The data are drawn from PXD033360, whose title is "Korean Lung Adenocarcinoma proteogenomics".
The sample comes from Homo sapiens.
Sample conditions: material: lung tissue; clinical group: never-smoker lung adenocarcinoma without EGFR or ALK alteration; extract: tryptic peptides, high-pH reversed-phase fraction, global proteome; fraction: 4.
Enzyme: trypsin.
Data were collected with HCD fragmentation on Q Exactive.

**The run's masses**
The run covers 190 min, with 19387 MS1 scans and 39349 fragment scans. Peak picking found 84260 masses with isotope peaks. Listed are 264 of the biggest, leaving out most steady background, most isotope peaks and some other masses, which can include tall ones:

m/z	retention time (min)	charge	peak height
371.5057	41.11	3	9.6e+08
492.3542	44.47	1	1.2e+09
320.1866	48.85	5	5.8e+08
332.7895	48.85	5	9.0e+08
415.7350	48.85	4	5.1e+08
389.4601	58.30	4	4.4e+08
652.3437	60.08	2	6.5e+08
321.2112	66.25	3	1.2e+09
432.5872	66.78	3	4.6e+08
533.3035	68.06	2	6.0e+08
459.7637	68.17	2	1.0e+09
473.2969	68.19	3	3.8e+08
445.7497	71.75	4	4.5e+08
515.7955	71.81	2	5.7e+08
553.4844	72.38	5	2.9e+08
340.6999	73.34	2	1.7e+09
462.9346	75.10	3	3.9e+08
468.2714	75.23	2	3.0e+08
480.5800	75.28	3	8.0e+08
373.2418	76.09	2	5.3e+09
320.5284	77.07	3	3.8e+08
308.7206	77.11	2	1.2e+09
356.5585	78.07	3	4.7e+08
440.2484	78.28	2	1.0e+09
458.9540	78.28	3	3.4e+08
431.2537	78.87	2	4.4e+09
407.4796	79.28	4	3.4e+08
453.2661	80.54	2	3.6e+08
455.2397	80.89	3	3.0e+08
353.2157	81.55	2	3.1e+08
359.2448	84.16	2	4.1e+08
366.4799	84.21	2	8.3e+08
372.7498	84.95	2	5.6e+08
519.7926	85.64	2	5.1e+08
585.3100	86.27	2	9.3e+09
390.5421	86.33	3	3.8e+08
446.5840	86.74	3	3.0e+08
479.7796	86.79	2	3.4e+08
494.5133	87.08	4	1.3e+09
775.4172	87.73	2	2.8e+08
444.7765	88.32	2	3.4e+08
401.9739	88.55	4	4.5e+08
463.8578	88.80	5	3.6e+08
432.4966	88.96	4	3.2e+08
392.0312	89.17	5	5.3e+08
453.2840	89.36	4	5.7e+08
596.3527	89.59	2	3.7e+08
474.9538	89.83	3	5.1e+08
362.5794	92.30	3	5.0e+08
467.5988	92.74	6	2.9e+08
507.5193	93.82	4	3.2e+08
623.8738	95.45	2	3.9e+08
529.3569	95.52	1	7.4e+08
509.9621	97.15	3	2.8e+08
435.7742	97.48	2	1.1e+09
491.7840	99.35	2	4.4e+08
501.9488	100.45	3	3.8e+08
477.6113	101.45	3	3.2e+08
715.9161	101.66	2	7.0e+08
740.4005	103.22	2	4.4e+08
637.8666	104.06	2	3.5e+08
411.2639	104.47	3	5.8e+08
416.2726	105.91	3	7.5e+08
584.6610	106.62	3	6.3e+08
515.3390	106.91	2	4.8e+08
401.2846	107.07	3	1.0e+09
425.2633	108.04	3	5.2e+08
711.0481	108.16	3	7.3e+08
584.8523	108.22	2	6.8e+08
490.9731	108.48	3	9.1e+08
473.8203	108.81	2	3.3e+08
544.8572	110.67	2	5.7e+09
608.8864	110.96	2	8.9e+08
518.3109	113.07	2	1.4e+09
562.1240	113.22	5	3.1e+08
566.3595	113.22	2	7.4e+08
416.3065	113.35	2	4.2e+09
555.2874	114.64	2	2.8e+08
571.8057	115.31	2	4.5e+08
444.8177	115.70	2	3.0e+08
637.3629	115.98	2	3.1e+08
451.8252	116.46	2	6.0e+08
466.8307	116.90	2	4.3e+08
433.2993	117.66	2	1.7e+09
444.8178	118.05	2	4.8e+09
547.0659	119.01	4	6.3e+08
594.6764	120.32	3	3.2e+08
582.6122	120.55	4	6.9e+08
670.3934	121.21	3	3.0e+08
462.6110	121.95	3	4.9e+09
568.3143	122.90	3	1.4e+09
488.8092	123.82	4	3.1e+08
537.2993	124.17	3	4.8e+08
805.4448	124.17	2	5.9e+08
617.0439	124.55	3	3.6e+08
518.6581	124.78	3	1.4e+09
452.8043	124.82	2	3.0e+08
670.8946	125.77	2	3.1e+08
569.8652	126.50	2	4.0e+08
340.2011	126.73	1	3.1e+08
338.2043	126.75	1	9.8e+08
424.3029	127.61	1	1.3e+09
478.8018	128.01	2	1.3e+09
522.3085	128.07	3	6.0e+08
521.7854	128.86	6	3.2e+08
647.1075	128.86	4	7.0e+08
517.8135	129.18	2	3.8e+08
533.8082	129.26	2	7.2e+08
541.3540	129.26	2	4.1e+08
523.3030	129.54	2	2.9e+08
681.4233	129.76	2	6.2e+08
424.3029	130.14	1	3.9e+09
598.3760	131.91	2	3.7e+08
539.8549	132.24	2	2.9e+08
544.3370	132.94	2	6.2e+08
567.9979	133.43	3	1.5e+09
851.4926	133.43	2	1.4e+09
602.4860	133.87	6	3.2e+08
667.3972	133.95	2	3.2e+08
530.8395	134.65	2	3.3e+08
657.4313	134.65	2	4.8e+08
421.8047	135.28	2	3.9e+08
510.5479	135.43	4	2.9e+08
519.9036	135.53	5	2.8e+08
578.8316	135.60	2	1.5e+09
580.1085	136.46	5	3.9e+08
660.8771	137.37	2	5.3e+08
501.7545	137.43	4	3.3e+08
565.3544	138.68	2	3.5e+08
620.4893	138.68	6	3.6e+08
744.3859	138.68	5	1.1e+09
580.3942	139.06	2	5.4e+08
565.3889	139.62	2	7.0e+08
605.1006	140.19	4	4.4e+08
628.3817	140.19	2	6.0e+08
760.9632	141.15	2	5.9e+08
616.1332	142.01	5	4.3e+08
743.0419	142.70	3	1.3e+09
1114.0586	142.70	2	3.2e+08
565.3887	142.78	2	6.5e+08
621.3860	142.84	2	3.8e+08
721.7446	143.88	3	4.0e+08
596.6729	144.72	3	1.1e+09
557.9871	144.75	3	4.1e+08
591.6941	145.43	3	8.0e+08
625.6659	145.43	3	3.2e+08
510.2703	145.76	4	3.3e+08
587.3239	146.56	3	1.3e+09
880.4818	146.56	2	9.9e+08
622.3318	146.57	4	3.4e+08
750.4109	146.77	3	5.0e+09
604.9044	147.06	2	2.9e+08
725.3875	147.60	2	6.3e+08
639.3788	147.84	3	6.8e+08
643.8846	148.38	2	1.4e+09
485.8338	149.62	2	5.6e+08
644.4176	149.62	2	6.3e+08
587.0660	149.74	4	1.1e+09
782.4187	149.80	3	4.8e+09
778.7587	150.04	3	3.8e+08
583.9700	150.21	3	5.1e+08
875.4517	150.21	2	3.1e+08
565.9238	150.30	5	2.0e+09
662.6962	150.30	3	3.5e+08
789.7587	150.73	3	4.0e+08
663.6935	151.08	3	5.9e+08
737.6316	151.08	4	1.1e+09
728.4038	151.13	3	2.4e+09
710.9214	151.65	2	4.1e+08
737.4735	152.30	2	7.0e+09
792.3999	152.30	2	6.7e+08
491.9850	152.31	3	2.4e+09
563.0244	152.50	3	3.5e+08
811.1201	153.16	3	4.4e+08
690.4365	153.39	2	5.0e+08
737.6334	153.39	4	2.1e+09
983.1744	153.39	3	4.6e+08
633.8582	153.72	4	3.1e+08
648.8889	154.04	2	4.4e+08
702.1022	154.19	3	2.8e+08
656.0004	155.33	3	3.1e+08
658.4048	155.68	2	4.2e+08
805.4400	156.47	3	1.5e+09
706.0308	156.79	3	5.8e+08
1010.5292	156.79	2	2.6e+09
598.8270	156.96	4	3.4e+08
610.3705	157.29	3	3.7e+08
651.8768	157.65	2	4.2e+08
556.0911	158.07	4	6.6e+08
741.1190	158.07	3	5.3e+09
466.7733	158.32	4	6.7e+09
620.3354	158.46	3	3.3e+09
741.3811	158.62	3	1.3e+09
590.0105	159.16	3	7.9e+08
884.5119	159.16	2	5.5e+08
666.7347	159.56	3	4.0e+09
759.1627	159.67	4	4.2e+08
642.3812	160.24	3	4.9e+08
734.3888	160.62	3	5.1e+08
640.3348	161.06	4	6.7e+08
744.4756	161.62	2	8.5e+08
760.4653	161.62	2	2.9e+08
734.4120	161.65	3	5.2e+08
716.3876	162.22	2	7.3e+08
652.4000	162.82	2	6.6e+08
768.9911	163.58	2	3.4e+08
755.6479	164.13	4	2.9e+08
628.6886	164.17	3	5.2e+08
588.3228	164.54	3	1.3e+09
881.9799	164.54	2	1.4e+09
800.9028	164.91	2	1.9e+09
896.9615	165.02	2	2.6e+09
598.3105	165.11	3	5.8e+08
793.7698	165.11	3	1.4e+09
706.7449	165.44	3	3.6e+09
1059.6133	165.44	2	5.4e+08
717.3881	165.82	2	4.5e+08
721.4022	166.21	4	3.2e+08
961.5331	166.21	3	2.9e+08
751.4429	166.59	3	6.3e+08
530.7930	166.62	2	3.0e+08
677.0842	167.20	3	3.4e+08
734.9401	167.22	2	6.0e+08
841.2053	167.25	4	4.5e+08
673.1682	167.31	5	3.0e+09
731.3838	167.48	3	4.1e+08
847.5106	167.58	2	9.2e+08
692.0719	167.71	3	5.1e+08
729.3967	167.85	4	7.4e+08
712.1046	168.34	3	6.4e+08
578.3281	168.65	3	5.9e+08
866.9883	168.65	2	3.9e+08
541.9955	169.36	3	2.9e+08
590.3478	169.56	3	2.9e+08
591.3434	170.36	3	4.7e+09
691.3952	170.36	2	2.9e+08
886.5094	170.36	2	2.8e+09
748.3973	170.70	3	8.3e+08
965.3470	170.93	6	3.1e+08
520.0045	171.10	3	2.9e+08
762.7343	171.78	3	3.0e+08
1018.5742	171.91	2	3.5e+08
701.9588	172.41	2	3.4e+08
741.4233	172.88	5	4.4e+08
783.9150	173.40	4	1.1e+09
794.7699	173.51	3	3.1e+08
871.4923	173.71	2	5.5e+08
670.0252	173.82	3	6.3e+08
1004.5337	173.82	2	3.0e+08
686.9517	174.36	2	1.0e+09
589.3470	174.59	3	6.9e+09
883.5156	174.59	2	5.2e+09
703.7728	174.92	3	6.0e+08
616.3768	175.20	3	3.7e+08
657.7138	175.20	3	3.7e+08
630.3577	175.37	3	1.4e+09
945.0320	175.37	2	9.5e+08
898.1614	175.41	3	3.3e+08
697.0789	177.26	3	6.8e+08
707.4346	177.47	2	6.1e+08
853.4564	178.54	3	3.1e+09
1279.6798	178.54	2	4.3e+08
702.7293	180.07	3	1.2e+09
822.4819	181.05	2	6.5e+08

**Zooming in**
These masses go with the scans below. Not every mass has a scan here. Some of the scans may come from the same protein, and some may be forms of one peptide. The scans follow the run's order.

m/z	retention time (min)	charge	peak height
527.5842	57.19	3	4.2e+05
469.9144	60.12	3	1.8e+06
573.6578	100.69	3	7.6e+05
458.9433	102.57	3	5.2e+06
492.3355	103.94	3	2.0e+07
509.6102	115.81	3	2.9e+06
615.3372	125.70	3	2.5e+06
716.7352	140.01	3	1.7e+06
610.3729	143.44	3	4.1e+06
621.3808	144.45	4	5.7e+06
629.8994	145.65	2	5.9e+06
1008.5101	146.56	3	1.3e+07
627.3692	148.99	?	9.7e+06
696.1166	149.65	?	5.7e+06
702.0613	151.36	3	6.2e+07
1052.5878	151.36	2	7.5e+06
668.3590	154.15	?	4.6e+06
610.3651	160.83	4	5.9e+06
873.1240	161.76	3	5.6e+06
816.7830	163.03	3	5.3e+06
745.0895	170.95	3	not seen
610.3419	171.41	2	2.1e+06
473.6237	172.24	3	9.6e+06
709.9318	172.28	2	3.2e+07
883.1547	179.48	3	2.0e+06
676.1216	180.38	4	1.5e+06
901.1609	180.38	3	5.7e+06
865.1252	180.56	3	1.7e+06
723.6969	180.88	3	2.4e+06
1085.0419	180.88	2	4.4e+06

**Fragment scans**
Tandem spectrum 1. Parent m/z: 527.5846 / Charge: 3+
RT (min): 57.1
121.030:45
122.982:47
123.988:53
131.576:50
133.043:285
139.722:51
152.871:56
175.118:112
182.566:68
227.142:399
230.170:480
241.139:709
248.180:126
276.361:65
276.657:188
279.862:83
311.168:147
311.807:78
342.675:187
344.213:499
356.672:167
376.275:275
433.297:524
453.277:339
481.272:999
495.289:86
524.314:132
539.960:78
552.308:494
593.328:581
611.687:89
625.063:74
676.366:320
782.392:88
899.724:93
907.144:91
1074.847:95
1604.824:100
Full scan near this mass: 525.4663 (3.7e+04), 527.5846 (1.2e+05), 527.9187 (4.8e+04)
Proposed peptide: (+229.16)-NHAC(+57.02)EM(+15.99)C(+57.02)GK(+229.16)
Confidence: 99%
Source protein: Myc-associated zinc finger protein (MAZ, P56270) (or a close relative)
Marked peaks: 481.272 = b2, 241.139 = b2(2+), 593.328 = y3, 433.297 = y2, 344.213 = b1, 552.308 = b3, 230.170 = intact tag, 453.277 = a2, 676.366 = y4-CH4SO, 133.043 = C(cam) immonium, 376.275 = y1, 276.657 = b3(2+), 356.672 = b4(2+), 524.314 = a3

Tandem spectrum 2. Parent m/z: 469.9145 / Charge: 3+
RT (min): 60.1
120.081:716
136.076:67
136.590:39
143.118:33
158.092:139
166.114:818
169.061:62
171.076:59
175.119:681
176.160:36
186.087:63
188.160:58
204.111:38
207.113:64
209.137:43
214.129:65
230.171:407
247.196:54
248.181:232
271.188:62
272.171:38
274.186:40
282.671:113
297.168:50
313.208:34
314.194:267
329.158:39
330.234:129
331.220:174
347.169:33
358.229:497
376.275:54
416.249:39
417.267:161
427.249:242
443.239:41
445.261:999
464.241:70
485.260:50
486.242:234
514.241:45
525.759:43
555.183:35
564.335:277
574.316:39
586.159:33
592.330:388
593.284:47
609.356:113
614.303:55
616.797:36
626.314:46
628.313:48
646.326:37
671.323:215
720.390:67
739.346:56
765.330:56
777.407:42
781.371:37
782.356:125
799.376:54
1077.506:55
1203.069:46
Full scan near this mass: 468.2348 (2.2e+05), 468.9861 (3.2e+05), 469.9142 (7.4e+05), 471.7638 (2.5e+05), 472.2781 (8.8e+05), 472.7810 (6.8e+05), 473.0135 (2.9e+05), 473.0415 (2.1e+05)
Proposed peptide: (+229.16)-QSFQGQGDRR
Confidence: 99%
Source protein: Glucose-fructose oxidoreductase domain-containing protein 2 (GFOD2, Q3B7J2)
Marked peaks: 445.261 = b2, 166.114 = y2(2+), 120.081 = F immonium, 175.119 = y1, 358.229 = b1, 230.171 = intact tag, 592.330 = b3, 564.335 = a3, 314.194 = y2-NH3, 427.249 = b2-H2O, 486.242 = y4-NH3, 671.323 = y6-NH3, 331.220 = y2, 417.267 = a2, 158.092 = y1-NH3, 330.234 = a1, 464.241 = parent-NH3(3+), 720.390 = b4, 186.087 = internal QG, 614.303 = y5-NH3, 799.376 = y7-NH3, 485.260 = y4-H2O, 525.759 = y9(2+), 777.407 = b5, 329.158 = internal GDR, 574.316 = b3-H2O, 313.208 = y2-H2O

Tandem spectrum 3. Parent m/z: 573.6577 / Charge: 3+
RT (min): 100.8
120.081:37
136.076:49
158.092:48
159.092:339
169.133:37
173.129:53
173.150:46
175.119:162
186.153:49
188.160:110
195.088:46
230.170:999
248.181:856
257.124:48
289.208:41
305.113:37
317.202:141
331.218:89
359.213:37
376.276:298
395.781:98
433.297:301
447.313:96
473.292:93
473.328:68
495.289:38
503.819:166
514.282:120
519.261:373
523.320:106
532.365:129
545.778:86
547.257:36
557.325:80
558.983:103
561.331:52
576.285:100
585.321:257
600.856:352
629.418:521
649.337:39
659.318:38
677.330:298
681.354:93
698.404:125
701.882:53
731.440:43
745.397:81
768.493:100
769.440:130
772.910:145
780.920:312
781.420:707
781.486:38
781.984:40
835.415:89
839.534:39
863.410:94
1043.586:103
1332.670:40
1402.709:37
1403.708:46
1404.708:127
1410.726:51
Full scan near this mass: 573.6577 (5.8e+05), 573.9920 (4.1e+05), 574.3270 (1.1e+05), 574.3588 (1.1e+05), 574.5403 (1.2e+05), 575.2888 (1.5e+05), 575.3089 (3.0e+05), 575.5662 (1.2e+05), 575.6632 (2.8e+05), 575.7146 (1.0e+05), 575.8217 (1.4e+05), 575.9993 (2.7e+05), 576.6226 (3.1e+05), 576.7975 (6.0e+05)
Proposed peptide: (+229.16)-SSDGTWARPVGK(+229.16)
Confidence: 99%
Source protein: Phosphatidylinositol 4-phosphate 3-kinase C2 domain-containing subunit beta (PIK3C2B, O00750)
Marked peaks: 230.170 = intact tag, 629.418 = y4, 519.261 = b3, 600.856 = y9(2+), 159.092 = W immonium, 433.297 = y2, 677.330 = b5, 376.276 = y1, 317.202 = b1, 532.365 = y3, 576.285 = b4, 768.493 = y5-NH3, 863.410 = b6, 835.415 = a6, 545.778 = b8(2+), 701.882 = y11(2+), 289.208 = a1, 649.337 = a5, 839.534 = y6-NH3, 659.318 = b5-H2O

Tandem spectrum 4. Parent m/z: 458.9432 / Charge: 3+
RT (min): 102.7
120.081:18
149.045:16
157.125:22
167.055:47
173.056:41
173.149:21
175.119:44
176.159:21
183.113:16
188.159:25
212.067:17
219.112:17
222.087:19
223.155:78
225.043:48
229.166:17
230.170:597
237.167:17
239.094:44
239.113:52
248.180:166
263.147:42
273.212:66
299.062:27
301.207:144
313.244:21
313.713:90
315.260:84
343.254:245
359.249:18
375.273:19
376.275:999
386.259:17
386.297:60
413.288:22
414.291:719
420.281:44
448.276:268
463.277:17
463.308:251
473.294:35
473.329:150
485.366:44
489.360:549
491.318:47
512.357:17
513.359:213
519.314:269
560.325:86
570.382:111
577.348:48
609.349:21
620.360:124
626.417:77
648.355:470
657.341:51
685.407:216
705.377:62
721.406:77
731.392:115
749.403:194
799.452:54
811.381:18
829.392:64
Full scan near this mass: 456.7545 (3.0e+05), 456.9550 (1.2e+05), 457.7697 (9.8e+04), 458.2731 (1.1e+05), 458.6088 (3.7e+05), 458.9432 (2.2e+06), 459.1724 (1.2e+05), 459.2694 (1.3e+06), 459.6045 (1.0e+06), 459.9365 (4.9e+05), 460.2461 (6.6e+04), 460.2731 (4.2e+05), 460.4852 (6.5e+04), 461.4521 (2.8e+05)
Proposed peptide: (+229.16)-AFAETHIK(+229.16)
Confidence: 99%
Source protein: Leucine-rich PPR motif-containing protein, mitochondrial (LRPPRC, P42704)
Marked peaks: 376.275 = y1, 230.170 = intact tag, 489.360 = y2, 648.355 = b4, 519.314 = b3, 448.276 = b2, 749.403 = b5, 301.207 = b1, 620.360 = a4, 731.392 = b5-H2O, 313.713 = y3(2+), 721.406 = a5, 626.417 = y3, 273.212 = a1, 239.113 = internal TH, 491.318 = a3, 420.281 = a2, 359.249 = y1-NH3, 120.081 = F immonium, 219.112 = internal FA

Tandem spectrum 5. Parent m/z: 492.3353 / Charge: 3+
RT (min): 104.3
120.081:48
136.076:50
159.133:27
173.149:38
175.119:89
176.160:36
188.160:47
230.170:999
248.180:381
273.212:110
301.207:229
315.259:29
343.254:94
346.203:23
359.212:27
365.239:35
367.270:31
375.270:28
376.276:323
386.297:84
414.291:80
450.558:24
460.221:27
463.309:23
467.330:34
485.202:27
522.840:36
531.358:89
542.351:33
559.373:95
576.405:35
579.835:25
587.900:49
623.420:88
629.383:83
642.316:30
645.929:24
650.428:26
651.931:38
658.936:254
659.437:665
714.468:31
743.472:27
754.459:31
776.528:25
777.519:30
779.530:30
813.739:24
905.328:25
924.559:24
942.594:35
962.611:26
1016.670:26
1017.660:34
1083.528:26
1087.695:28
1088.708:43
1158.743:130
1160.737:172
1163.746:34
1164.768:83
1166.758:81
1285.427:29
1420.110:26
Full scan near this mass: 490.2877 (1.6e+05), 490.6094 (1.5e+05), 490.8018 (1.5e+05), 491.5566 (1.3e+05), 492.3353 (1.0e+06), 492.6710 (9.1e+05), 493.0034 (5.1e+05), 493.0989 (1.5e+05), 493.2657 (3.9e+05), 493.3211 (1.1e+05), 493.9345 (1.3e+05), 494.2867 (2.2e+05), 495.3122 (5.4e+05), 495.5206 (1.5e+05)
Proposed peptide: (+229.16)-AIQSLK(+229.16)K(+229.16)
Confidence: 98%
Source protein: ATP synthase F(0) complex subunit g, mitochondrial (ATP5MG, O75964) (or a close relative)
Marked peaks: 230.170 = intact tag, 376.276 = y1, 301.207 = b1, 273.212 = a1, 531.358 = y5(2+), 386.297 = a2, 629.383 = b4, 414.291 = b2, 587.900 = y6(2+), 522.840 = y5-NH3(2+), 467.330 = y4(2+), 542.351 = b3, 367.270 = y2(2+)

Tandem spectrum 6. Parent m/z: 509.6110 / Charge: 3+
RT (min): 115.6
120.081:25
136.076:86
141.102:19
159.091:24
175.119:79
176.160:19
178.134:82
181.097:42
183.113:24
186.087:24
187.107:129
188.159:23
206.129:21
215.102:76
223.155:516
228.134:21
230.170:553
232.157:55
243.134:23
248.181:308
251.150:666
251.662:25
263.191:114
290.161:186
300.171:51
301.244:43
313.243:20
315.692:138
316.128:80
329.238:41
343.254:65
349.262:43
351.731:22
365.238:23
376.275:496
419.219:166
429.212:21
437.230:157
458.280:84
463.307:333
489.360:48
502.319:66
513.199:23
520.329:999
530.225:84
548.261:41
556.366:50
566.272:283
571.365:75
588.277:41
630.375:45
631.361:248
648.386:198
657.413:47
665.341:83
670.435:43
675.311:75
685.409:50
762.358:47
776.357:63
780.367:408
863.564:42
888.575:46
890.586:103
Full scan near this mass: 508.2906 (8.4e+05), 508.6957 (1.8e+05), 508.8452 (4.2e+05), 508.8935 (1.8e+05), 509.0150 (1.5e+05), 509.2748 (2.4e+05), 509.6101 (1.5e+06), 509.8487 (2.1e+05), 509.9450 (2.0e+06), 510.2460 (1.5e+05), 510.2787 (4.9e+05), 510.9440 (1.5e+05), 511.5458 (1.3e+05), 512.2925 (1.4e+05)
Proposed peptide: HLWEVDVQGSK(+229.16)
Confidence: 99%
Source protein: Argininosuccinate lyase (ASL, P04424)
Marked peaks: 520.329 = y3, 251.150 = b2, 230.170 = intact tag, 223.155 = a2, 376.275 = y1, 780.367 = b6, 463.307 = y2, 566.272 = b4, 631.361 = y4-NH3, 648.386 = y4, 419.219 = b3-H2O, 437.230 = b3, 315.692 = y4-H2O(2+), 187.107 = internal VD-CO, 530.225 = internal WEVD, 665.341 = b5, 316.128 = internal WE, 215.102 = internal VD, 502.319 = y3-H2O, 232.157 = y2(2+), 300.171 = internal LW, 762.358 = b6-H2O, 630.375 = y4-H2O, 548.261 = b4-H2O, 251.662 = y3-H2O(2+), 186.087 = internal QG, 159.091 = W immonium, 429.212 = internal LWE, 228.134 = internal VQ

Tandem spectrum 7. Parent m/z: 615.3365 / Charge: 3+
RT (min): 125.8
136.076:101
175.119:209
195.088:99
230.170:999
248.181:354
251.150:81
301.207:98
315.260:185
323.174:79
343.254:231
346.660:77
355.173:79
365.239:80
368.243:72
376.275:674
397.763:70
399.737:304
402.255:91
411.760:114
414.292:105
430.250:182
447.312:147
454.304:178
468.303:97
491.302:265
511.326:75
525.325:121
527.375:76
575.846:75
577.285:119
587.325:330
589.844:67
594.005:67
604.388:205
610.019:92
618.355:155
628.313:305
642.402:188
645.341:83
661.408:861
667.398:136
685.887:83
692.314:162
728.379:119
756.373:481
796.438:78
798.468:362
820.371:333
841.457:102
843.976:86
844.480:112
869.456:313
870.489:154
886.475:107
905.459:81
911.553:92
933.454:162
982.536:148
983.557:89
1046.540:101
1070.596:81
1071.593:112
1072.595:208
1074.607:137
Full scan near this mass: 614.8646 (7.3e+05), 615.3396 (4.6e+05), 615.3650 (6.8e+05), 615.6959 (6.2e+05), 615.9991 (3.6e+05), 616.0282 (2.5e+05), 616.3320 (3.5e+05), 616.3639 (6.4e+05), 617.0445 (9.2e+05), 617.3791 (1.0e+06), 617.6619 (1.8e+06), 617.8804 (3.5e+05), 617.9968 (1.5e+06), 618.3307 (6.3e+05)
Proposed peptide: (+229.16)-AEM(+15.99)DQILHGLDK(+229.16)
Confidence: 99%
Source protein: Argininosuccinate lyase (ASL, P04424)
Marked peaks: 230.170 = intact tag, 661.408 = y4, 376.275 = y1, 756.373 = b5-CH4SO, 798.468 = y5, 820.371 = b5, 869.456 = b6-CH4SO, 628.313 = b4-CH4SO, 399.737 = y5(2+), 491.302 = y2, 604.388 = y3, 430.250 = b2, 692.314 = b4, 933.454 = b6, 982.536 = b7-CH4SO, 577.285 = b3, 1046.540 = b7, 301.207 = b1, 911.553 = y6, 402.255 = a2, 905.459 = a6, 594.005 = parent-CH4SO(3+)

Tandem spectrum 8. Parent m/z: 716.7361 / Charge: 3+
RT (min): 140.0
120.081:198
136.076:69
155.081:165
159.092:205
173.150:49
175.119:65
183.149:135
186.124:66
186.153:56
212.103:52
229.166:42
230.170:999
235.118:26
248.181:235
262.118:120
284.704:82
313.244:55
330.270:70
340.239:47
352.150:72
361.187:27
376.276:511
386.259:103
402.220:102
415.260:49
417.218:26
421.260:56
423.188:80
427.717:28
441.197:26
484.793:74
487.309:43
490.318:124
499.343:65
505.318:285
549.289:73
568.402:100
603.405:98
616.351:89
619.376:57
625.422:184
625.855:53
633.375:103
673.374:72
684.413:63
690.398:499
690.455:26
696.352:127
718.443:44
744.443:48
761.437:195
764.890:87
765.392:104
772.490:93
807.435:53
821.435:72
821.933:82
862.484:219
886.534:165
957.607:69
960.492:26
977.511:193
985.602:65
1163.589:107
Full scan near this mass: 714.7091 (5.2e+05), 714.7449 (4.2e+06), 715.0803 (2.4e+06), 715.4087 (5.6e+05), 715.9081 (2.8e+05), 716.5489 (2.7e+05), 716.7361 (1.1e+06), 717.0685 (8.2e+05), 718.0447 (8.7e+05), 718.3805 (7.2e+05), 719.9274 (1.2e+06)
Proposed peptide: GPIK(+229.16)FNVWDTAGQEK(+229.16)
Confidence: 99%
Source protein: GTP-binding nuclear protein Ran (RAN, P62826)
Marked peaks: 230.170 = intact tag, 376.276 = y1, 690.398 = y4, 505.318 = y2, 862.484 = y6, 159.092 = W immonium, 120.081 = F immonium, 761.437 = y5, 977.511 = y7, 625.422 = b4, 155.081 = b2, 886.534 = b6, 262.118 = internal FN, 1163.589 = y8, 633.375 = y3, 568.402 = internal PIK(+229.16), 772.490 = b5, 616.351 = y3-NH3, 484.793 = b7-NH3(2+), 673.374 = y4-NH3, 957.607 = a7, 985.602 = b7, 619.376 = internal K(+229.16)FN, 718.443 = internal K(+229.16)FNV, 487.309 = y2-H2O, 361.187 = internal FNV

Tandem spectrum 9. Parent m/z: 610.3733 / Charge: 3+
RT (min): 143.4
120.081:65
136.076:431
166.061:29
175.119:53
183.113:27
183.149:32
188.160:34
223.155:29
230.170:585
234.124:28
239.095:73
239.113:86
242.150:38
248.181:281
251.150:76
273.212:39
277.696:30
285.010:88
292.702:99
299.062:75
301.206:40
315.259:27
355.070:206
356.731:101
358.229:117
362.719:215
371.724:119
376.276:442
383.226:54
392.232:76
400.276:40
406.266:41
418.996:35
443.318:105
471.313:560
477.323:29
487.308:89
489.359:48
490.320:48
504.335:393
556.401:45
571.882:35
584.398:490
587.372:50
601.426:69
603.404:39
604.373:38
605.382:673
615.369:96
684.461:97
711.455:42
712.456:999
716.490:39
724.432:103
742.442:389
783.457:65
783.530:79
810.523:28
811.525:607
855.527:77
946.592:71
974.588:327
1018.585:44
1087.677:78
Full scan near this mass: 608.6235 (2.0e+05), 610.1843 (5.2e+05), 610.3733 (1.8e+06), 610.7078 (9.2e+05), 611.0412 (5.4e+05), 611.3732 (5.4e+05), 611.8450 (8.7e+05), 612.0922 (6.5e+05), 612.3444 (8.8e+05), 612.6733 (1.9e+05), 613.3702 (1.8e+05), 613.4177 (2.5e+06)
Proposed peptide: (+229.16)-AGLLQVYIHTQK(+229.16)
Confidence: 99%
Source protein: Ribosomal RNA small subunit methyltransferase NEP1 (EMG1, Q92979)
Marked peaks: 712.456 = b5, 605.382 = y3, 811.525 = b6, 230.170 = intact tag, 471.313 = b3, 584.398 = b4, 376.276 = y1, 136.076 = Y immonium, 504.335 = y2, 742.442 = y4, 974.588 = b7, 362.719 = y4-H2O(2+), 371.724 = y4(2+), 358.229 = b2, 443.318 = a3, 724.432 = y4-H2O, 684.461 = a5, 487.308 = y2-NH3, 239.113 = internal HT, 783.530 = a6, 1087.677 = b8, 855.527 = y5, 251.150 = internal IH, 946.592 = a7, 587.372 = y3-H2O, 556.401 = a4, 1018.585 = y6, 301.206 = b1, 273.212 = a1, 604.373 = parent-H2O(3+), 242.150 = internal LQ, 223.155 = internal IH-CO

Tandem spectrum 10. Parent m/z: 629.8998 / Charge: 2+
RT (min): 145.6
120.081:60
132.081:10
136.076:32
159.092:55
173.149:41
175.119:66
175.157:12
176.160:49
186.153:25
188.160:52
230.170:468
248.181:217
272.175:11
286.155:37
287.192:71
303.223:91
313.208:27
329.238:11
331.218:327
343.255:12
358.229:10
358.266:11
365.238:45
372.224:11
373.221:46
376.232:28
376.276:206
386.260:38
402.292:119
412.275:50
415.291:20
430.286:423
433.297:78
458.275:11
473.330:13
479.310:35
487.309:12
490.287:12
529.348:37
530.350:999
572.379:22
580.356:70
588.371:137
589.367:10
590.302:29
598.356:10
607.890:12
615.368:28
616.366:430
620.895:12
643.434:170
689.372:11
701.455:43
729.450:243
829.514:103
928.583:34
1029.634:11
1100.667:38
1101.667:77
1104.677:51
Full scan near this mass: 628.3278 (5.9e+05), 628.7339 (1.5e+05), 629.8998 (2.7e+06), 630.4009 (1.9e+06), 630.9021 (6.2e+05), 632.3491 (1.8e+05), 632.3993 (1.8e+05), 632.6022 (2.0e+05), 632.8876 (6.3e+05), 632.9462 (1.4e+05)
Proposed peptide: (+229.16)-TVWLPGK(+229.16)
Confidence: 99%
Source protein: Protein transport protein Sec16A (SEC16A, O15027)
Marked peaks: 530.350 = y3, 230.170 = intact tag, 616.366 = b3, 430.286 = b2, 331.218 = b1, 729.450 = b4, 376.276 = y1, 643.434 = y4, 588.371 = a3, 402.292 = a2, 829.514 = y5, 303.223 = a1, 433.297 = y2, 159.092 = W immonium, 412.275 = b2-H2O, 701.455 = a4, 286.155 = internal VW, 928.583 = y6, 620.895 = parent-H2O(2+), 358.266 = y1-H2O, 598.356 = b3-H2O

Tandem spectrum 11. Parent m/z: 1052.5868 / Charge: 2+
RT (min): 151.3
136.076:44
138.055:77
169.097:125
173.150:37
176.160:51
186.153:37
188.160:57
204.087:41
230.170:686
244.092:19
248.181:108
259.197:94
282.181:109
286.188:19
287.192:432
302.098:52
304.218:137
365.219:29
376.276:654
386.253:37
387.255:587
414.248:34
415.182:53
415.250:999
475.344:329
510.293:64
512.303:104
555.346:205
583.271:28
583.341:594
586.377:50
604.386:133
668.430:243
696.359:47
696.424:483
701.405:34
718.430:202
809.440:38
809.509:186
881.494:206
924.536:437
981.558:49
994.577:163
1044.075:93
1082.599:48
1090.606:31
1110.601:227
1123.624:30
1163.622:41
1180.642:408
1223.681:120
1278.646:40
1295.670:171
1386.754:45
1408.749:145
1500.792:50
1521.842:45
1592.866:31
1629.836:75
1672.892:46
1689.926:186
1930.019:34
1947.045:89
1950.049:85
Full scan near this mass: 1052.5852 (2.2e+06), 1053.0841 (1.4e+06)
Proposed peptide: (+229.16)-GQPAIIDGELYNEVK(+229.16)
Confidence: 99%
Source protein: Nuclear migration protein nudC (NUDC, Q9Y266)
Marked peaks: 415.250 = b2, 230.170 = intact tag, 376.276 = y1, 583.341 = b4, 387.255 = a2, 696.424 = b5, 924.536 = b7, 287.192 = b1, 1180.642 = y8, 475.344 = y2, 668.430 = a5, 1110.601 = b9, 881.494 = y5, 555.346 = a4, 718.430 = y4, 809.509 = b6, 1689.926 = y13, 1295.670 = y9, 994.577 = y6, 1408.749 = y10, 604.386 = y3, 169.097 = internal PA, 1223.681 = b10, 282.181 = internal PAI, 512.303 = b3, 259.197 = a1, 1044.075 = parent-NH3(2+), 1629.836 = b13, 510.293 = internal PAIID, 415.182 = internal IDGE, 302.098 = internal DGE, 586.377 = y3-H2O, 1500.792 = b12, 981.558 = b8, 1082.599 = a9, 1672.892 = y13-NH3, 1521.842 = y11, 1386.754 = b11, 136.076 = Y immonium, 1163.622 = y8-NH3, 1278.646 = y9-NH3, 701.405 = y4-NH3, 1592.866 = y12, 1123.624 = y7, 244.092 = internal NE

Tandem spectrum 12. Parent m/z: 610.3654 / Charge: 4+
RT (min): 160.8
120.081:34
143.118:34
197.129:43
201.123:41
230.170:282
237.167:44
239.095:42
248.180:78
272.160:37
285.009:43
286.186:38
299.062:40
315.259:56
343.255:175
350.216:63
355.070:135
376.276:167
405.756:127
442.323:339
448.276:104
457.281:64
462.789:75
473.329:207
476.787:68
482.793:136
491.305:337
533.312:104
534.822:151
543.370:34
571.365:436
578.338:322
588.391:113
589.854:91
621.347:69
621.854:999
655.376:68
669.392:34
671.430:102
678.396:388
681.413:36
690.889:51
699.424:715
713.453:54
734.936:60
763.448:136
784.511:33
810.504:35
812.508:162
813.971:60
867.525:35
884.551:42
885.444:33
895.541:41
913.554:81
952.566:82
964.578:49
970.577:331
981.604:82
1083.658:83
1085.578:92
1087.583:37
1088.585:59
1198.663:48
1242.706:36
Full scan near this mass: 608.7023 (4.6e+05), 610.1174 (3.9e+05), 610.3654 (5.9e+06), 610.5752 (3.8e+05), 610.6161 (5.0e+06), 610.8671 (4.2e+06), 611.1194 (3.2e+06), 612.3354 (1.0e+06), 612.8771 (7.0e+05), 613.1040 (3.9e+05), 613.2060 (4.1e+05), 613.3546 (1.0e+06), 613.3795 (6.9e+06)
Proposed peptide: (+229.16)-LVEQLTGLISSSPGPPTRK(+229.16)
Confidence: 99%
Source protein: HEAT repeat-containing protein 5B (HEATR5B, Q9P2D3)
Marked peaks: 621.854 = y10(2+), 699.424 = b4, 571.365 = b3, 678.396 = y11(2+), 442.323 = b2, 491.305 = y7(2+), 970.577 = b7, 578.338 = y9(2+), 230.170 = intact tag, 343.255 = b1, 376.276 = y1, 812.508 = b5, 534.822 = y8(2+), 482.793 = y7-NH3(2+), 763.448 = y13(2+), 405.756 = y5-NH3(2+), 671.430 = a4, 1083.658 = b8, 952.566 = b7-H2O, 981.604 = y7, 913.554 = b6, 813.971 = y14(2+), 734.936 = y12(2+), 315.259 = a1, 713.453 = y4-NH3, 964.578 = y7-NH3, 884.551 = y6, 895.541 = b6-H2O, 201.123 = internal IS, 272.160 = internal LTG, 1242.706 = y10, 681.413 = b4-H2O, 810.504 = y5-NH3, 867.525 = y6-NH3, 543.370 = a3, 669.392 = y11-H2O(2+), 784.511 = a5

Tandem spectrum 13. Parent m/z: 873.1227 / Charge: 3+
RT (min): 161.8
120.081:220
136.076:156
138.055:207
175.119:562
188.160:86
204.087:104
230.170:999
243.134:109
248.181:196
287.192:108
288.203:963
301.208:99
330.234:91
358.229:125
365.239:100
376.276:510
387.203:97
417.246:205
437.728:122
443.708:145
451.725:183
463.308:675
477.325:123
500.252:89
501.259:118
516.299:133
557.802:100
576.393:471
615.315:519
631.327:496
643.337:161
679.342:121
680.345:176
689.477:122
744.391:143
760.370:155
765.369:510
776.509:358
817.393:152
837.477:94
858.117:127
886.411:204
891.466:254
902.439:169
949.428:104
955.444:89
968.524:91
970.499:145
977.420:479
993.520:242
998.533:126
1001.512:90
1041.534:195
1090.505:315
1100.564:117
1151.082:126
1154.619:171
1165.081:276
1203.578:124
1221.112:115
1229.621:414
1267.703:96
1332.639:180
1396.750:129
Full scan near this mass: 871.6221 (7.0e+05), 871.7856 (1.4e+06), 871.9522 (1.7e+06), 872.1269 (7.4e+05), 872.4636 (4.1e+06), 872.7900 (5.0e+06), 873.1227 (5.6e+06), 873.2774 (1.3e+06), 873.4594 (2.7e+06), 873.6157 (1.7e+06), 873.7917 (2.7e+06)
Proposed peptide: (+229.16)-GAGTDEGC(+57.02)LIEILASRTPEEIR with an M+1 precursor
Confidence: 99%
Source protein: Annexin A4 (ANXA4, P09525)
Marked peaks: 230.170 = intact tag, 288.203 = y2, 175.119 = y1, 631.327 = b5, 977.420 = b8, 1090.505 = b9, 1165.081 = b20(2+), 993.520 = y17(2+), 417.246 = y3, 1041.534 = y9-NH3, 1332.639 = b11, 1154.619 = y10-NH3, 643.337 = y5, 760.370 = b6, 817.393 = b7, 970.499 = y8-NH3, 744.391 = y6, 516.299 = b4, 1396.750 = y12-NH3, 358.229 = b2, 1203.578 = b10, 1100.564 = b19(2+), 243.134 = internal IE, 287.192 = b1, 949.428 = a8, 387.203 = internal C(+57.02)LI, 1267.703 = y11-NH3, 330.234 = a2

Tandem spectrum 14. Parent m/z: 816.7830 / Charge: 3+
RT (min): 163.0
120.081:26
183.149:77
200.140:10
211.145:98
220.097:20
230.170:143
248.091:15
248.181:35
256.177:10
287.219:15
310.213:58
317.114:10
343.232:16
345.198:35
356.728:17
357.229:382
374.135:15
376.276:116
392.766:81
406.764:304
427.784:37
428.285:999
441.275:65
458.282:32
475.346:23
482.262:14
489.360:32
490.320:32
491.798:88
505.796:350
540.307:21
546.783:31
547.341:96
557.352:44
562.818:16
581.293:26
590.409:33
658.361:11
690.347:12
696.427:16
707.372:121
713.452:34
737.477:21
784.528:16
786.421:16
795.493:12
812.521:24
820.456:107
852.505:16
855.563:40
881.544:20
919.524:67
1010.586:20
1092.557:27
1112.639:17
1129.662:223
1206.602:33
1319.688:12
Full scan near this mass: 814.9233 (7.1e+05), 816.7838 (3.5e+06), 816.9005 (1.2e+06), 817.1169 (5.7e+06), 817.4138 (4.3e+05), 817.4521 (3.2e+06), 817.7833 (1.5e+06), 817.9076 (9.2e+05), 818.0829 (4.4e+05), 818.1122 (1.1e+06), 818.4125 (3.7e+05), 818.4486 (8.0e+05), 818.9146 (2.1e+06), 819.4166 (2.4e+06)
Proposed peptide: (+229.16)-DLVRVC(+47.98)ENIPIVLC(+57.02)GNK(+229.16)
Confidence: 90%
Source protein: GTP-binding nuclear protein Ran (RAN, P62826)
Marked peaks: 357.229 = b4(2+), 406.764 = b5(2+), 1129.662 = y8, 230.170 = intact tag, 707.372 = y4, 376.276 = y1, 820.456 = y5, 211.145 = internal IP, 547.341 = y3, 183.149 = internal IP-CO, 919.524 = y6, 310.213 = internal PIV, 557.352 = b3, 345.198 = b1, 713.452 = b4, 1206.602 = b8, 458.282 = b2, 490.320 = y2, 546.783 = b7(2+), 1092.557 = b7, 812.521 = b5, 1112.639 = y8-NH3, 696.427 = b4-NH3, 784.528 = a5, 482.262 = b6(2+), 1319.688 = b9, 690.347 = y4-NH3, 795.493 = b5-NH3, 256.177 = internal VR

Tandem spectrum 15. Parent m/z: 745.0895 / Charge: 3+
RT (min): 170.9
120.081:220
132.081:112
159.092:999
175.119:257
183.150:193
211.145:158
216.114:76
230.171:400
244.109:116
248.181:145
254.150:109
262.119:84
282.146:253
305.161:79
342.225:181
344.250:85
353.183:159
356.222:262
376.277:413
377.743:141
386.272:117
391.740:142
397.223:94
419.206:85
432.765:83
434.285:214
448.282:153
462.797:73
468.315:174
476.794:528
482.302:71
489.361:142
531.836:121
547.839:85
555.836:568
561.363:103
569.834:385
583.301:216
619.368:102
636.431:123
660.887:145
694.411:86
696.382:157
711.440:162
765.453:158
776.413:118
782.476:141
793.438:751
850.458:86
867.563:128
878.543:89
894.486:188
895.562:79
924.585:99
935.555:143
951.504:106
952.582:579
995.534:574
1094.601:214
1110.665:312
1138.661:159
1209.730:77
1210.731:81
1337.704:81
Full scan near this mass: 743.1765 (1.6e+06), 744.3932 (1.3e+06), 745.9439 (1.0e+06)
Proposed peptide: (+229.16)-RVPEALGWVTTPLFNFR with an M+1 precursor
Confidence: 99%
Source protein: Phosphatidylinositol 4-phosphate 3-kinase C2 domain-containing subunit beta (PIK3C2B, O00750)
Marked peaks: 159.092 = W immonium, 793.438 = y6, 952.582 = b7, 995.534 = y8, 476.794 = b7(2+), 230.171 = intact tag, 569.834 = b8(2+), 1110.665 = a8, 356.222 = b4(2+), 175.119 = y1, 120.081 = F immonium, 583.301 = y4, 1094.601 = y9, 183.150 = internal PL-CO, 894.486 = y7, 468.315 = b2-NH3, 711.440 = b4, 1138.661 = b8, 211.145 = internal PL, 765.453 = b5-NH3, 696.382 = y5, 448.282 = b6(2+), 660.887 = b10-H2O(2+), 935.555 = b7-NH3, 391.740 = b5(2+), 782.476 = b5, 867.563 = a6, 776.413 = y6-NH3, 386.272 = b1, 244.109 = internal GW, 619.368 = b9(2+), 924.585 = a7, 397.223 = y6(2+), 694.411 = b4-NH3, 419.206 = y3-NH3, 262.119 = internal FN, 1337.704 = y11, 305.161 = y2-NH3, 895.562 = b6, 216.114 = internal GW-CO

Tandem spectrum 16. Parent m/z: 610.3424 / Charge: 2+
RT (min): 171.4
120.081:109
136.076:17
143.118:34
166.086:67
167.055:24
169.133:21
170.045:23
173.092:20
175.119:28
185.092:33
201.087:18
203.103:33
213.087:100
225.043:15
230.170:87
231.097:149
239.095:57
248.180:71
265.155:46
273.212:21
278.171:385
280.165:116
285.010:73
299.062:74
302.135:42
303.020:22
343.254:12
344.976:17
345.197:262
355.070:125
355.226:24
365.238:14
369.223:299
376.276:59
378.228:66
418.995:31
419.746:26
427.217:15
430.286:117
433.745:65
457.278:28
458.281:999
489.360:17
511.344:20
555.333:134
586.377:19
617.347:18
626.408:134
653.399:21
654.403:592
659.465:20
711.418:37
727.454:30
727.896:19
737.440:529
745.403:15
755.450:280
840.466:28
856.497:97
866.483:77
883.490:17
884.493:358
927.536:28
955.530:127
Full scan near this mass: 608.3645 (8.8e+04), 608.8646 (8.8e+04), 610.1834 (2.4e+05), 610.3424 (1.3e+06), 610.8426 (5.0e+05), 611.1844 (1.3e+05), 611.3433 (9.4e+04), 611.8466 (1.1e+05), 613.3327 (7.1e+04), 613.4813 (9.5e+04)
Proposed peptide: (+229.16)-DLPVTEAVF
Confidence: 99%
Source protein: Leucine-rich PPR motif-containing protein, mitochondrial (LRPPRC, P42704)
Marked peaks: 458.281 = b2, 654.403 = b4, 737.440 = b5-H2O, 884.493 = b6, 755.450 = b5, 345.197 = b1, 231.097 = internal TE, 555.333 = b3, 626.408 = a4, 955.530 = b7, 430.286 = a2, 120.081 = F immonium, 213.087 = internal TE-H2O, 856.497 = a6, 230.170 = intact tag, 866.483 = b6-H2O, 166.086 = y1, 265.155 = y2, 302.135 = internal TEA, 203.103 = internal TE-CO, 727.454 = a5, 927.536 = a7, 173.092 = internal EA-CO, 201.087 = internal EA, 427.217 = internal PVTE

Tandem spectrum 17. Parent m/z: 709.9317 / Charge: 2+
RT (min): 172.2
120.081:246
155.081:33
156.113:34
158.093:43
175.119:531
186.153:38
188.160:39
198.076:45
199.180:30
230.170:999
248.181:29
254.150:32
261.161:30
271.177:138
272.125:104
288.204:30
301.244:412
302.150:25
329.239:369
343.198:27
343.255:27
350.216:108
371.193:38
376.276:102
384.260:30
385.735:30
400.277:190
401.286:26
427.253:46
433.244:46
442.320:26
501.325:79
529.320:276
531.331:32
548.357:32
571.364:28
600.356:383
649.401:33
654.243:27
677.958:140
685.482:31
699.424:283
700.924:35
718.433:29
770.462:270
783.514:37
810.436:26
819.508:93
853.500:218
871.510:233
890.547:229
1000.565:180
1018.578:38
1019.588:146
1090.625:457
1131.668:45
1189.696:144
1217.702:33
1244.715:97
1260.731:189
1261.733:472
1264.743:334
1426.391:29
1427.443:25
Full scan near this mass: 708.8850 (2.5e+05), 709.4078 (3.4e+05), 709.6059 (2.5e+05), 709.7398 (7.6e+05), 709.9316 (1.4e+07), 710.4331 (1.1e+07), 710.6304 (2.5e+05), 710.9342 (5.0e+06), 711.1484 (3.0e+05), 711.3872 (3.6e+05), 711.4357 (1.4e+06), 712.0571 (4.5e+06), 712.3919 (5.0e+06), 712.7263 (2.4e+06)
Proposed peptide: (+229.16)-VAEAVATFLIR
Confidence: 99%
Source protein: Protein phosphatase methylesterase 1 (PPME1, Q9Y570)
Marked peaks: 230.170 = intact tag, 175.119 = y1, 1090.625 = y10, 301.244 = a1, 600.356 = b4, 329.239 = b1, 699.424 = b5, 529.320 = b3, 770.462 = b6, 120.081 = F immonium, 871.510 = b7, 890.547 = y8, 853.500 = b7-H2O, 400.277 = b2, 1000.565 = b8-H2O, 1019.588 = y9, 271.177 = y2-NH3, 272.125 = internal AEA, 819.508 = y7, 501.325 = a3, 433.244 = internal ATFL, 1131.668 = b9, 158.093 = y1-NH3, 371.193 = internal AEAV, 1018.578 = b8, 700.924 = parent-H2O(2+), 649.401 = y5, 531.331 = y4-NH3, 548.357 = y4, 261.161 = internal FL, 384.260 = y3-NH3, 288.204 = y2, 343.198 = internal AVAT, 401.286 = y3

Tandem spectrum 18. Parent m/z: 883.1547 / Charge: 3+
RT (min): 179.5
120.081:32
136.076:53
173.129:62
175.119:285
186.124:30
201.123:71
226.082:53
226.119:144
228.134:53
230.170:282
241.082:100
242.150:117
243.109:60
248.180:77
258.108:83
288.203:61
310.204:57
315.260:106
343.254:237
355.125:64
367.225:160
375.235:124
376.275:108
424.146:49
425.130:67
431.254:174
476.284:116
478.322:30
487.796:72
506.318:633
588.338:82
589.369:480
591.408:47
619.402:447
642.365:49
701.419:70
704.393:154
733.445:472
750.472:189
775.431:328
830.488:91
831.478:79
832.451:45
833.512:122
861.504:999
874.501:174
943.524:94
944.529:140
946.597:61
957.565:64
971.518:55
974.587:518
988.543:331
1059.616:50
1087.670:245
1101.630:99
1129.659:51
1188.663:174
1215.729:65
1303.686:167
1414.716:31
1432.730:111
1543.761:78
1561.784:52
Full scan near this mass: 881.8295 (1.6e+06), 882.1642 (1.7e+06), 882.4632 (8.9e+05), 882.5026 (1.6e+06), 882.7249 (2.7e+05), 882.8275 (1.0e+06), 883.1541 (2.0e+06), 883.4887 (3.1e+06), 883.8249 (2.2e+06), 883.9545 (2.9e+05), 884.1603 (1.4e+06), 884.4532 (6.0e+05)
Proposed peptide: (+229.16)-IYLNQLLQEDSLNVADLTSLR
Confidence: 99%
Source protein: Proteasome activator complex subunit 2 (PSME2, Q9UL46)
Marked peaks: 861.504 = b5, 506.318 = b2, 974.587 = b6, 589.369 = y5, 733.445 = b4, 619.402 = b3, 988.543 = y9, 775.431 = y7, 175.119 = y1, 230.170 = intact tag, 1087.670 = b7, 343.254 = b1, 874.501 = y8, 1188.663 = y11, 1303.686 = y12, 704.393 = y6, 375.235 = y3, 833.512 = a5, 242.150 = internal QL, 476.284 = y4, 1432.730 = y13, 315.260 = a1, 1101.630 = y10, 258.108 = internal QE, 1543.761 = y14-NH3, 201.123 = internal SL, 1215.729 = b8, 957.565 = b6-NH3, 173.129 = internal SL-CO, 946.597 = a6, 288.203 = y2, 243.109 = internal NQ, 971.518 = y9-NH3, 228.134 = internal LN, 136.076 = Y immonium, 591.408 = a3, 1414.716 = y13-H2O, 478.322 = a2

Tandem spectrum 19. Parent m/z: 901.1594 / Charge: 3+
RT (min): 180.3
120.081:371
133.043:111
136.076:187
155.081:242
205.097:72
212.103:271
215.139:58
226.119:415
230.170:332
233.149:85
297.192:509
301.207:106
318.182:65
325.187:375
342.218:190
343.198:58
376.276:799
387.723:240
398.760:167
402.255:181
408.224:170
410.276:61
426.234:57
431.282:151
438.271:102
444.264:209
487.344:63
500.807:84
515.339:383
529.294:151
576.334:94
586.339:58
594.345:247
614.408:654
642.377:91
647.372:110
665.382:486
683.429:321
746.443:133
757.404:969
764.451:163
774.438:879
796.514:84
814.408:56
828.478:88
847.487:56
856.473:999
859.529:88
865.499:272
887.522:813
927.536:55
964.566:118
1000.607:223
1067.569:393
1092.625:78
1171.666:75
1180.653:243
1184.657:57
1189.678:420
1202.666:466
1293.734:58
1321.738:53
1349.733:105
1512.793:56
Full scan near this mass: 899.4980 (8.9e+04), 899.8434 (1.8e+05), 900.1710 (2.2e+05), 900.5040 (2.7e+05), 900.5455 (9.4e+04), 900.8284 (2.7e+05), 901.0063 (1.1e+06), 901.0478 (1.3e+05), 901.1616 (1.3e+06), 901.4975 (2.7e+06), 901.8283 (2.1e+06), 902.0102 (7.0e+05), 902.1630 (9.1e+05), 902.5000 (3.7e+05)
Proposed peptide: (+229.16)-ATLVC(+57.02)LISDFYPGAVTVAW(+31.99)K(+229.16)
Confidence: 90%
Source protein: Immunoglobulin lambda-1 light chain (P0DOX8) (or a close relative)
Marked peaks: 774.438 = b5, 887.522 = b6, 376.276 = y1, 614.408 = b4, 665.382 = y3, 1202.666 = b9, 1189.678 = y9, 226.119 = internal PGA, 515.339 = b3, 325.187 = internal PGAV, 120.081 = F immonium, 230.170 = intact tag, 865.499 = y5, 594.345 = y2, 155.081 = internal PG, 1000.607 = b7, 136.076 = Y immonium, 402.255 = b2, 764.451 = y4, 746.443 = y4-H2O, 964.566 = y6, 133.043 = C(cam) immonium, 647.372 = y3-H2O, 301.207 = b1, 1349.733 = b10, 576.334 = y2-H2O, 859.529 = a6, 1092.625 = y8, 1171.666 = y9-H2O, 487.344 = a3, 586.339 = y9-H2O(2+), 215.139 = internal TL, 1184.657 = b9-H2O, 426.234 = internal PGAVT, 847.487 = y5-H2O, 1512.793 = b11, 1321.738 = a10

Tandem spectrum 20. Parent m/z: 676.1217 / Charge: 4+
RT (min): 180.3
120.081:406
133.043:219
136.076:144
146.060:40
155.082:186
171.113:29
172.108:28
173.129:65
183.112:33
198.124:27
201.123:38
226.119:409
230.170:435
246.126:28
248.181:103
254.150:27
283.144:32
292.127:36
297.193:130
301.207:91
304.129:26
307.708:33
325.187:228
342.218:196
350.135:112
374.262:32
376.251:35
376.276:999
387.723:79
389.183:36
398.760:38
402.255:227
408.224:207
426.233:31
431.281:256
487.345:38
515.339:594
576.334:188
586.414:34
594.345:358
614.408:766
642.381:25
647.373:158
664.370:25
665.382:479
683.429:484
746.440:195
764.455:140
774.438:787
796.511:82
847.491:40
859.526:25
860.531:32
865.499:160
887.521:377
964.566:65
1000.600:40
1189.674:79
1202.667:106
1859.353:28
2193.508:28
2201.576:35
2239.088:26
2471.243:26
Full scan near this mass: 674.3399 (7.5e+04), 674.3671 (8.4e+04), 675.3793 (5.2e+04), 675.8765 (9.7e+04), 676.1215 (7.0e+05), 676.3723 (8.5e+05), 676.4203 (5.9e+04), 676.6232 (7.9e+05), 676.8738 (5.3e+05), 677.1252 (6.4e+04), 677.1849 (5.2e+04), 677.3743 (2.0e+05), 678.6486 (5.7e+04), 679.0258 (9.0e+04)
The same neutral mass as scan 19, at another charge and at about the same time. Shared peaks include that scan's b9, y1, y2, y3, y4, y5, y6 and y9.
Proposed peptide: (+229.16)-ATLVC(+57.02)LISDFYPGAVTVAW(+31.99)K(+229.16)
Confidence: 90%
Source protein: Immunoglobulin lambda-1 light chain (P0DOX8) (or a close relative)
Marked peaks: 376.276 = y1, 774.438 = b5, 614.408 = b4, 515.339 = b3, 665.382 = y3, 230.170 = intact tag, 226.119 = internal PGA, 120.081 = F immonium, 887.521 = b6, 594.345 = y2, 325.187 = internal PGAV, 402.255 = b2, 133.043 = C(cam) immonium, 746.440 = y4-H2O, 576.334 = y2-H2O, 155.082 = internal PG, 865.499 = y5, 647.373 = y3-H2O, 136.076 = Y immonium, 764.455 = y4, 350.135 = internal SDF, 1202.667 = b9, 301.207 = b1, 1189.674 = y9, 173.129 = internal IS-CO, 964.566 = y6, 1000.600 = b7, 847.491 = y5-H2O, 201.123 = internal IS, 487.345 = a3, 389.183 = internal VAW(+31.99), 586.414 = a4, 183.112 = internal IS-H2O, 374.262 = a2, 426.233 = internal PGAVT, 171.113 = internal AV, 859.526 = a6

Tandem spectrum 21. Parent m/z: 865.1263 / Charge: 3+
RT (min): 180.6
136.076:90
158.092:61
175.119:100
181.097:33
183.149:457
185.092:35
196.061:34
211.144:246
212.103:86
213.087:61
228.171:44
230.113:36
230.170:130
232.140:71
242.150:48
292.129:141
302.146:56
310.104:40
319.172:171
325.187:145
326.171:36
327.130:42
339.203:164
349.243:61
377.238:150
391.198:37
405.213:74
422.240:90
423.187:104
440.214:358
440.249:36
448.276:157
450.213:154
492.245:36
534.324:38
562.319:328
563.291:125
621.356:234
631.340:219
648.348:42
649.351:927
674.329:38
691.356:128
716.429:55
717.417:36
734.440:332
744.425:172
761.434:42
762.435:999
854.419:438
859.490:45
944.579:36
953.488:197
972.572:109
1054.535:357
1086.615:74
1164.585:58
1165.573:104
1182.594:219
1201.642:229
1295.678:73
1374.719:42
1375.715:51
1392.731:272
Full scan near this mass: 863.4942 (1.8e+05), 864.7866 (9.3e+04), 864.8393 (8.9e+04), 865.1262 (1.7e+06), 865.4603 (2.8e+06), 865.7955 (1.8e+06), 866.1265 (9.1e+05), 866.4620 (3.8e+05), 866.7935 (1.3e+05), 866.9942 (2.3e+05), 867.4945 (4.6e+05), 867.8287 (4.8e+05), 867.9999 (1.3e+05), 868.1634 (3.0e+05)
Proposed peptide: (+229.16)-FANSLPINDPLQTVYQLMSGR
Confidence: 99%
Source protein: Protein transport protein Sec16A (SEC16A, O15027)
Marked peaks: 762.435 = b5, 649.351 = b4, 183.149 = internal LP-CO, 854.419 = y7, 440.214 = internal PIND, 1054.535 = y9, 734.440 = a5, 562.319 = b3, 1392.731 = y12, 211.144 = internal LP, 621.356 = a4, 1201.642 = b9, 631.340 = b4-H2O, 1182.594 = y10, 953.488 = y8, 744.425 = b5-H2O, 319.172 = y3, 339.203 = internal PLQ, 448.276 = b2, 450.213 = y4, 377.238 = b1, 325.187 = internal PIN, 292.129 = internal YQ, 230.170 = intact tag, 691.356 = y6, 563.291 = y5, 972.572 = b7, 1165.573 = y10-NH3, 175.119 = y1, 136.076 = Y immonium, 212.103 = internal QT-H2O, 405.213 = internal YQL, 1086.615 = b8, 1295.678 = y11, 232.140 = y2, 349.243 = a1, 213.087 = internal DP, 158.092 = y1-NH3, 1164.585 = y10-H2O, 302.146 = y3-NH3, 1375.715 = y12-NH3, 242.150 = internal LQ, 859.490 = b6, 648.348 = y11(2+), 327.130 = internal NDP, 1374.719 = y12-H2O, 534.324 = a3, 674.329 = y6-NH3, 391.198 = internal VYQ, 230.113 = internal QT, 944.579 = a7, 326.171 = internal DPL, 440.249 = internal PLQT, 492.245 = internal QTVY, 185.092 = internal DP-CO

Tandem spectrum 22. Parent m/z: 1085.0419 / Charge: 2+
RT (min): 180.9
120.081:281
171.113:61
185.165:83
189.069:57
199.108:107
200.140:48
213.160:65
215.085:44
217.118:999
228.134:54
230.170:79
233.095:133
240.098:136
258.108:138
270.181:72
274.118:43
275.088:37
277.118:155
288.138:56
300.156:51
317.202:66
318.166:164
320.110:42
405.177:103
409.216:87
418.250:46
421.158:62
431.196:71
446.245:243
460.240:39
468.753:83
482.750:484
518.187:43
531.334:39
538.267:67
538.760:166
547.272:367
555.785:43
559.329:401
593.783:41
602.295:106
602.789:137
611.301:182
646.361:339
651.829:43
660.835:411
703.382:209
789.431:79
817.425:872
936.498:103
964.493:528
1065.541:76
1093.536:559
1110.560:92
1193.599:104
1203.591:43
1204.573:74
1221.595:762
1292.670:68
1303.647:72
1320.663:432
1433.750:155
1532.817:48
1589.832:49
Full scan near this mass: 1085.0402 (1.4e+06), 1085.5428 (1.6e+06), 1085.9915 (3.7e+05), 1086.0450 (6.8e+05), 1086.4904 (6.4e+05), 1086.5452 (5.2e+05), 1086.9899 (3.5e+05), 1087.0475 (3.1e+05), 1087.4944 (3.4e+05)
Proposed peptide: (+229.16)-SELSGNFEQVIVGMMTPT
Confidence: 99%
Source protein: Annexin A4 (ANXA4, P09525)
Marked peaks: 217.118 = y2, 817.425 = b6, 1221.595 = b9, 1093.536 = b8, 964.493 = b7, 1320.663 = b10, 559.329 = b3, 646.361 = b4, 120.081 = F immonium, 446.245 = b2, 703.382 = b5, 318.166 = y3, 277.118 = internal FE, 1433.750 = b11, 258.108 = internal EQ, 240.098 = internal EQ-H2O, 233.095 = internal MT, 199.108 = y2-H2O, 1193.599 = a9, 936.498 = a7, 405.177 = internal FEQ, 185.165 = internal VI-CO, 789.431 = a6, 230.170 = intact tag, 1065.541 = a8, 1204.573 = b9-NH3, 270.181 = internal IVG, 1303.647 = b10-NH3, 431.196 = y4-H2O, 1292.670 = a10, 317.202 = b1, 213.160 = internal VI, 421.158 = internal GMMT, 189.069 = internal GM, 288.138 = internal VGM, 228.134 = internal QV, 300.156 = y3-H2O, 1589.832 = b13, 200.140 = internal QV-CO, 1532.817 = b12, 418.250 = a2, 215.085 = internal MT-H2O, 1203.591 = b9-H2O, 320.110 = internal GMM, 531.334 = a3

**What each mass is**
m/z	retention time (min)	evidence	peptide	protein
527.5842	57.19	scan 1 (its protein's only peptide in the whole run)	(+229.16)-NHAC(+57.02)EM(+15.99)C(+57.02)GK(+229.16)	MAZ (or a close relative) (rests on one peptide)
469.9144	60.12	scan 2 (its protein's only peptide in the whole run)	(+229.16)-QSFQGQGDRR	GFOD2 (rests on one peptide)
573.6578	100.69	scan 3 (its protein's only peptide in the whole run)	(+229.16)-SSDGTWARPVGK(+229.16)	PIK3C2B (rests on one peptide)
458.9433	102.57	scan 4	(+229.16)-AFAETHIK(+229.16)	LRPPRC
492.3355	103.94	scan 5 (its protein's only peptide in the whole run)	(+229.16)-AIQSLK(+229.16)K(+229.16)	ATP5MG (or a close relative) (rests on one peptide)
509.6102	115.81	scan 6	HLWEVDVQGSK(+229.16)	ASL
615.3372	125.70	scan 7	(+229.16)-AEM(+15.99)DQILHGLDK(+229.16)	ASL
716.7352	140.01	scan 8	GPIK(+229.16)FNVWDTAGQEK(+229.16)	RAN
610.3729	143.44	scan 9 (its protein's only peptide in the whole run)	(+229.16)-AGLLQVYIHTQK(+229.16)	EMG1 (rests on one peptide)
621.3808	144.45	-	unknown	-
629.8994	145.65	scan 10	(+229.16)-TVWLPGK(+229.16)	SEC16A
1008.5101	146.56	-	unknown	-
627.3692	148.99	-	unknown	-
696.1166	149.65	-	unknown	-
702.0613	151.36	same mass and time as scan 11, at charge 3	(+229.16)-GQPAIIDGELYNEVK(+229.16)	NUDC
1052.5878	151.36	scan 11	(+229.16)-GQPAIIDGELYNEVK(+229.16)	NUDC
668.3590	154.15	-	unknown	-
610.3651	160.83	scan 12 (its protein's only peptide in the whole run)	(+229.16)-LVEQLTGLISSSPGPPTRK(+229.16)	HEATR5B (rests on one peptide)
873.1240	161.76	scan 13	(+229.16)-GAGTDEGC(+57.02)LIEILASRTPEEIR with an M+1 precursor	ANXA4
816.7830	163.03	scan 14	(+229.16)-DLVRVC(+47.98)ENIPIVLC(+57.02)GNK(+229.16)	RAN
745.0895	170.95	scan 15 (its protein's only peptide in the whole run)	(+229.16)-RVPEALGWVTTPLFNFR with an M+1 precursor	PIK3C2B (rests on one peptide)
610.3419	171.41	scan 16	(+229.16)-DLPVTEAVF	LRPPRC
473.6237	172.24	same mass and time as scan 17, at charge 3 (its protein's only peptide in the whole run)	(+229.16)-VAEAVATFLIR	PPME1 (rests on one peptide)
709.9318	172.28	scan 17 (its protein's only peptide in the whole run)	(+229.16)-VAEAVATFLIR	PPME1 (rests on one peptide)
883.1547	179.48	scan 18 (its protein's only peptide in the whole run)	(+229.16)-IYLNQLLQEDSLNVADLTSLR	PSME2 (rests on one peptide)
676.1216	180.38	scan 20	(+229.16)-ATLVC(+57.02)LISDFYPGAVTVAW(+31.99)K(+229.16)	Immunoglobulin lambda-1 light chain (P0DOX8) (or a close relative)
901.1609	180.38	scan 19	(+229.16)-ATLVC(+57.02)LISDFYPGAVTVAW(+31.99)K(+229.16)	Immunoglobulin lambda-1 light chain (P0DOX8) (or a close relative)
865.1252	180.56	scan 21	(+229.16)-FANSLPINDPLQTVYQLMSGR	SEC16A
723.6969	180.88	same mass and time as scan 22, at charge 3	(+229.16)-SELSGNFEQVIVGMMTPT	ANXA4
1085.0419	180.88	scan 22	(+229.16)-SELSGNFEQVIVGMMTPT	ANXA4

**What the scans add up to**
- Scans 3 and 15: 2 peptides of Phosphatidylinositol 4-phosphate 3-kinase C2 domain-containing subunit beta (PIK3C2B, O00750). These scans cover residues 728-744 and 1492-1503 of its 1634 residues.
- Scans 4 and 16: 2 peptides of Leucine-rich PPR motif-containing protein, mitochondrial (LRPPRC, P42704). These scans cover residues 227-235 and 1091-1098 of its 1394 residues.
- Scans 6 and 7: 2 peptides of Argininosuccinate lyase (ASL, P04424). These scans cover residues 33-43 and 58-69 of its 464 residues.
- Scans 8 and 14: 2 peptides of GTP-binding nuclear protein Ran (RAN, P62826). These scans cover residues 57-71 and 107-123 of its 216 residues.
- Scans 10 and 21: 2 peptides of Protein transport protein Sec16A (SEC16A, O15027). These scans cover residues 1566-1572 and 1665-1685 of its 2357 residues.
- Scans 13 and 22: 2 peptides of Annexin A4 (ANXA4, P09525). These scans cover residues 70-87 and 101-122 of its 319 residues.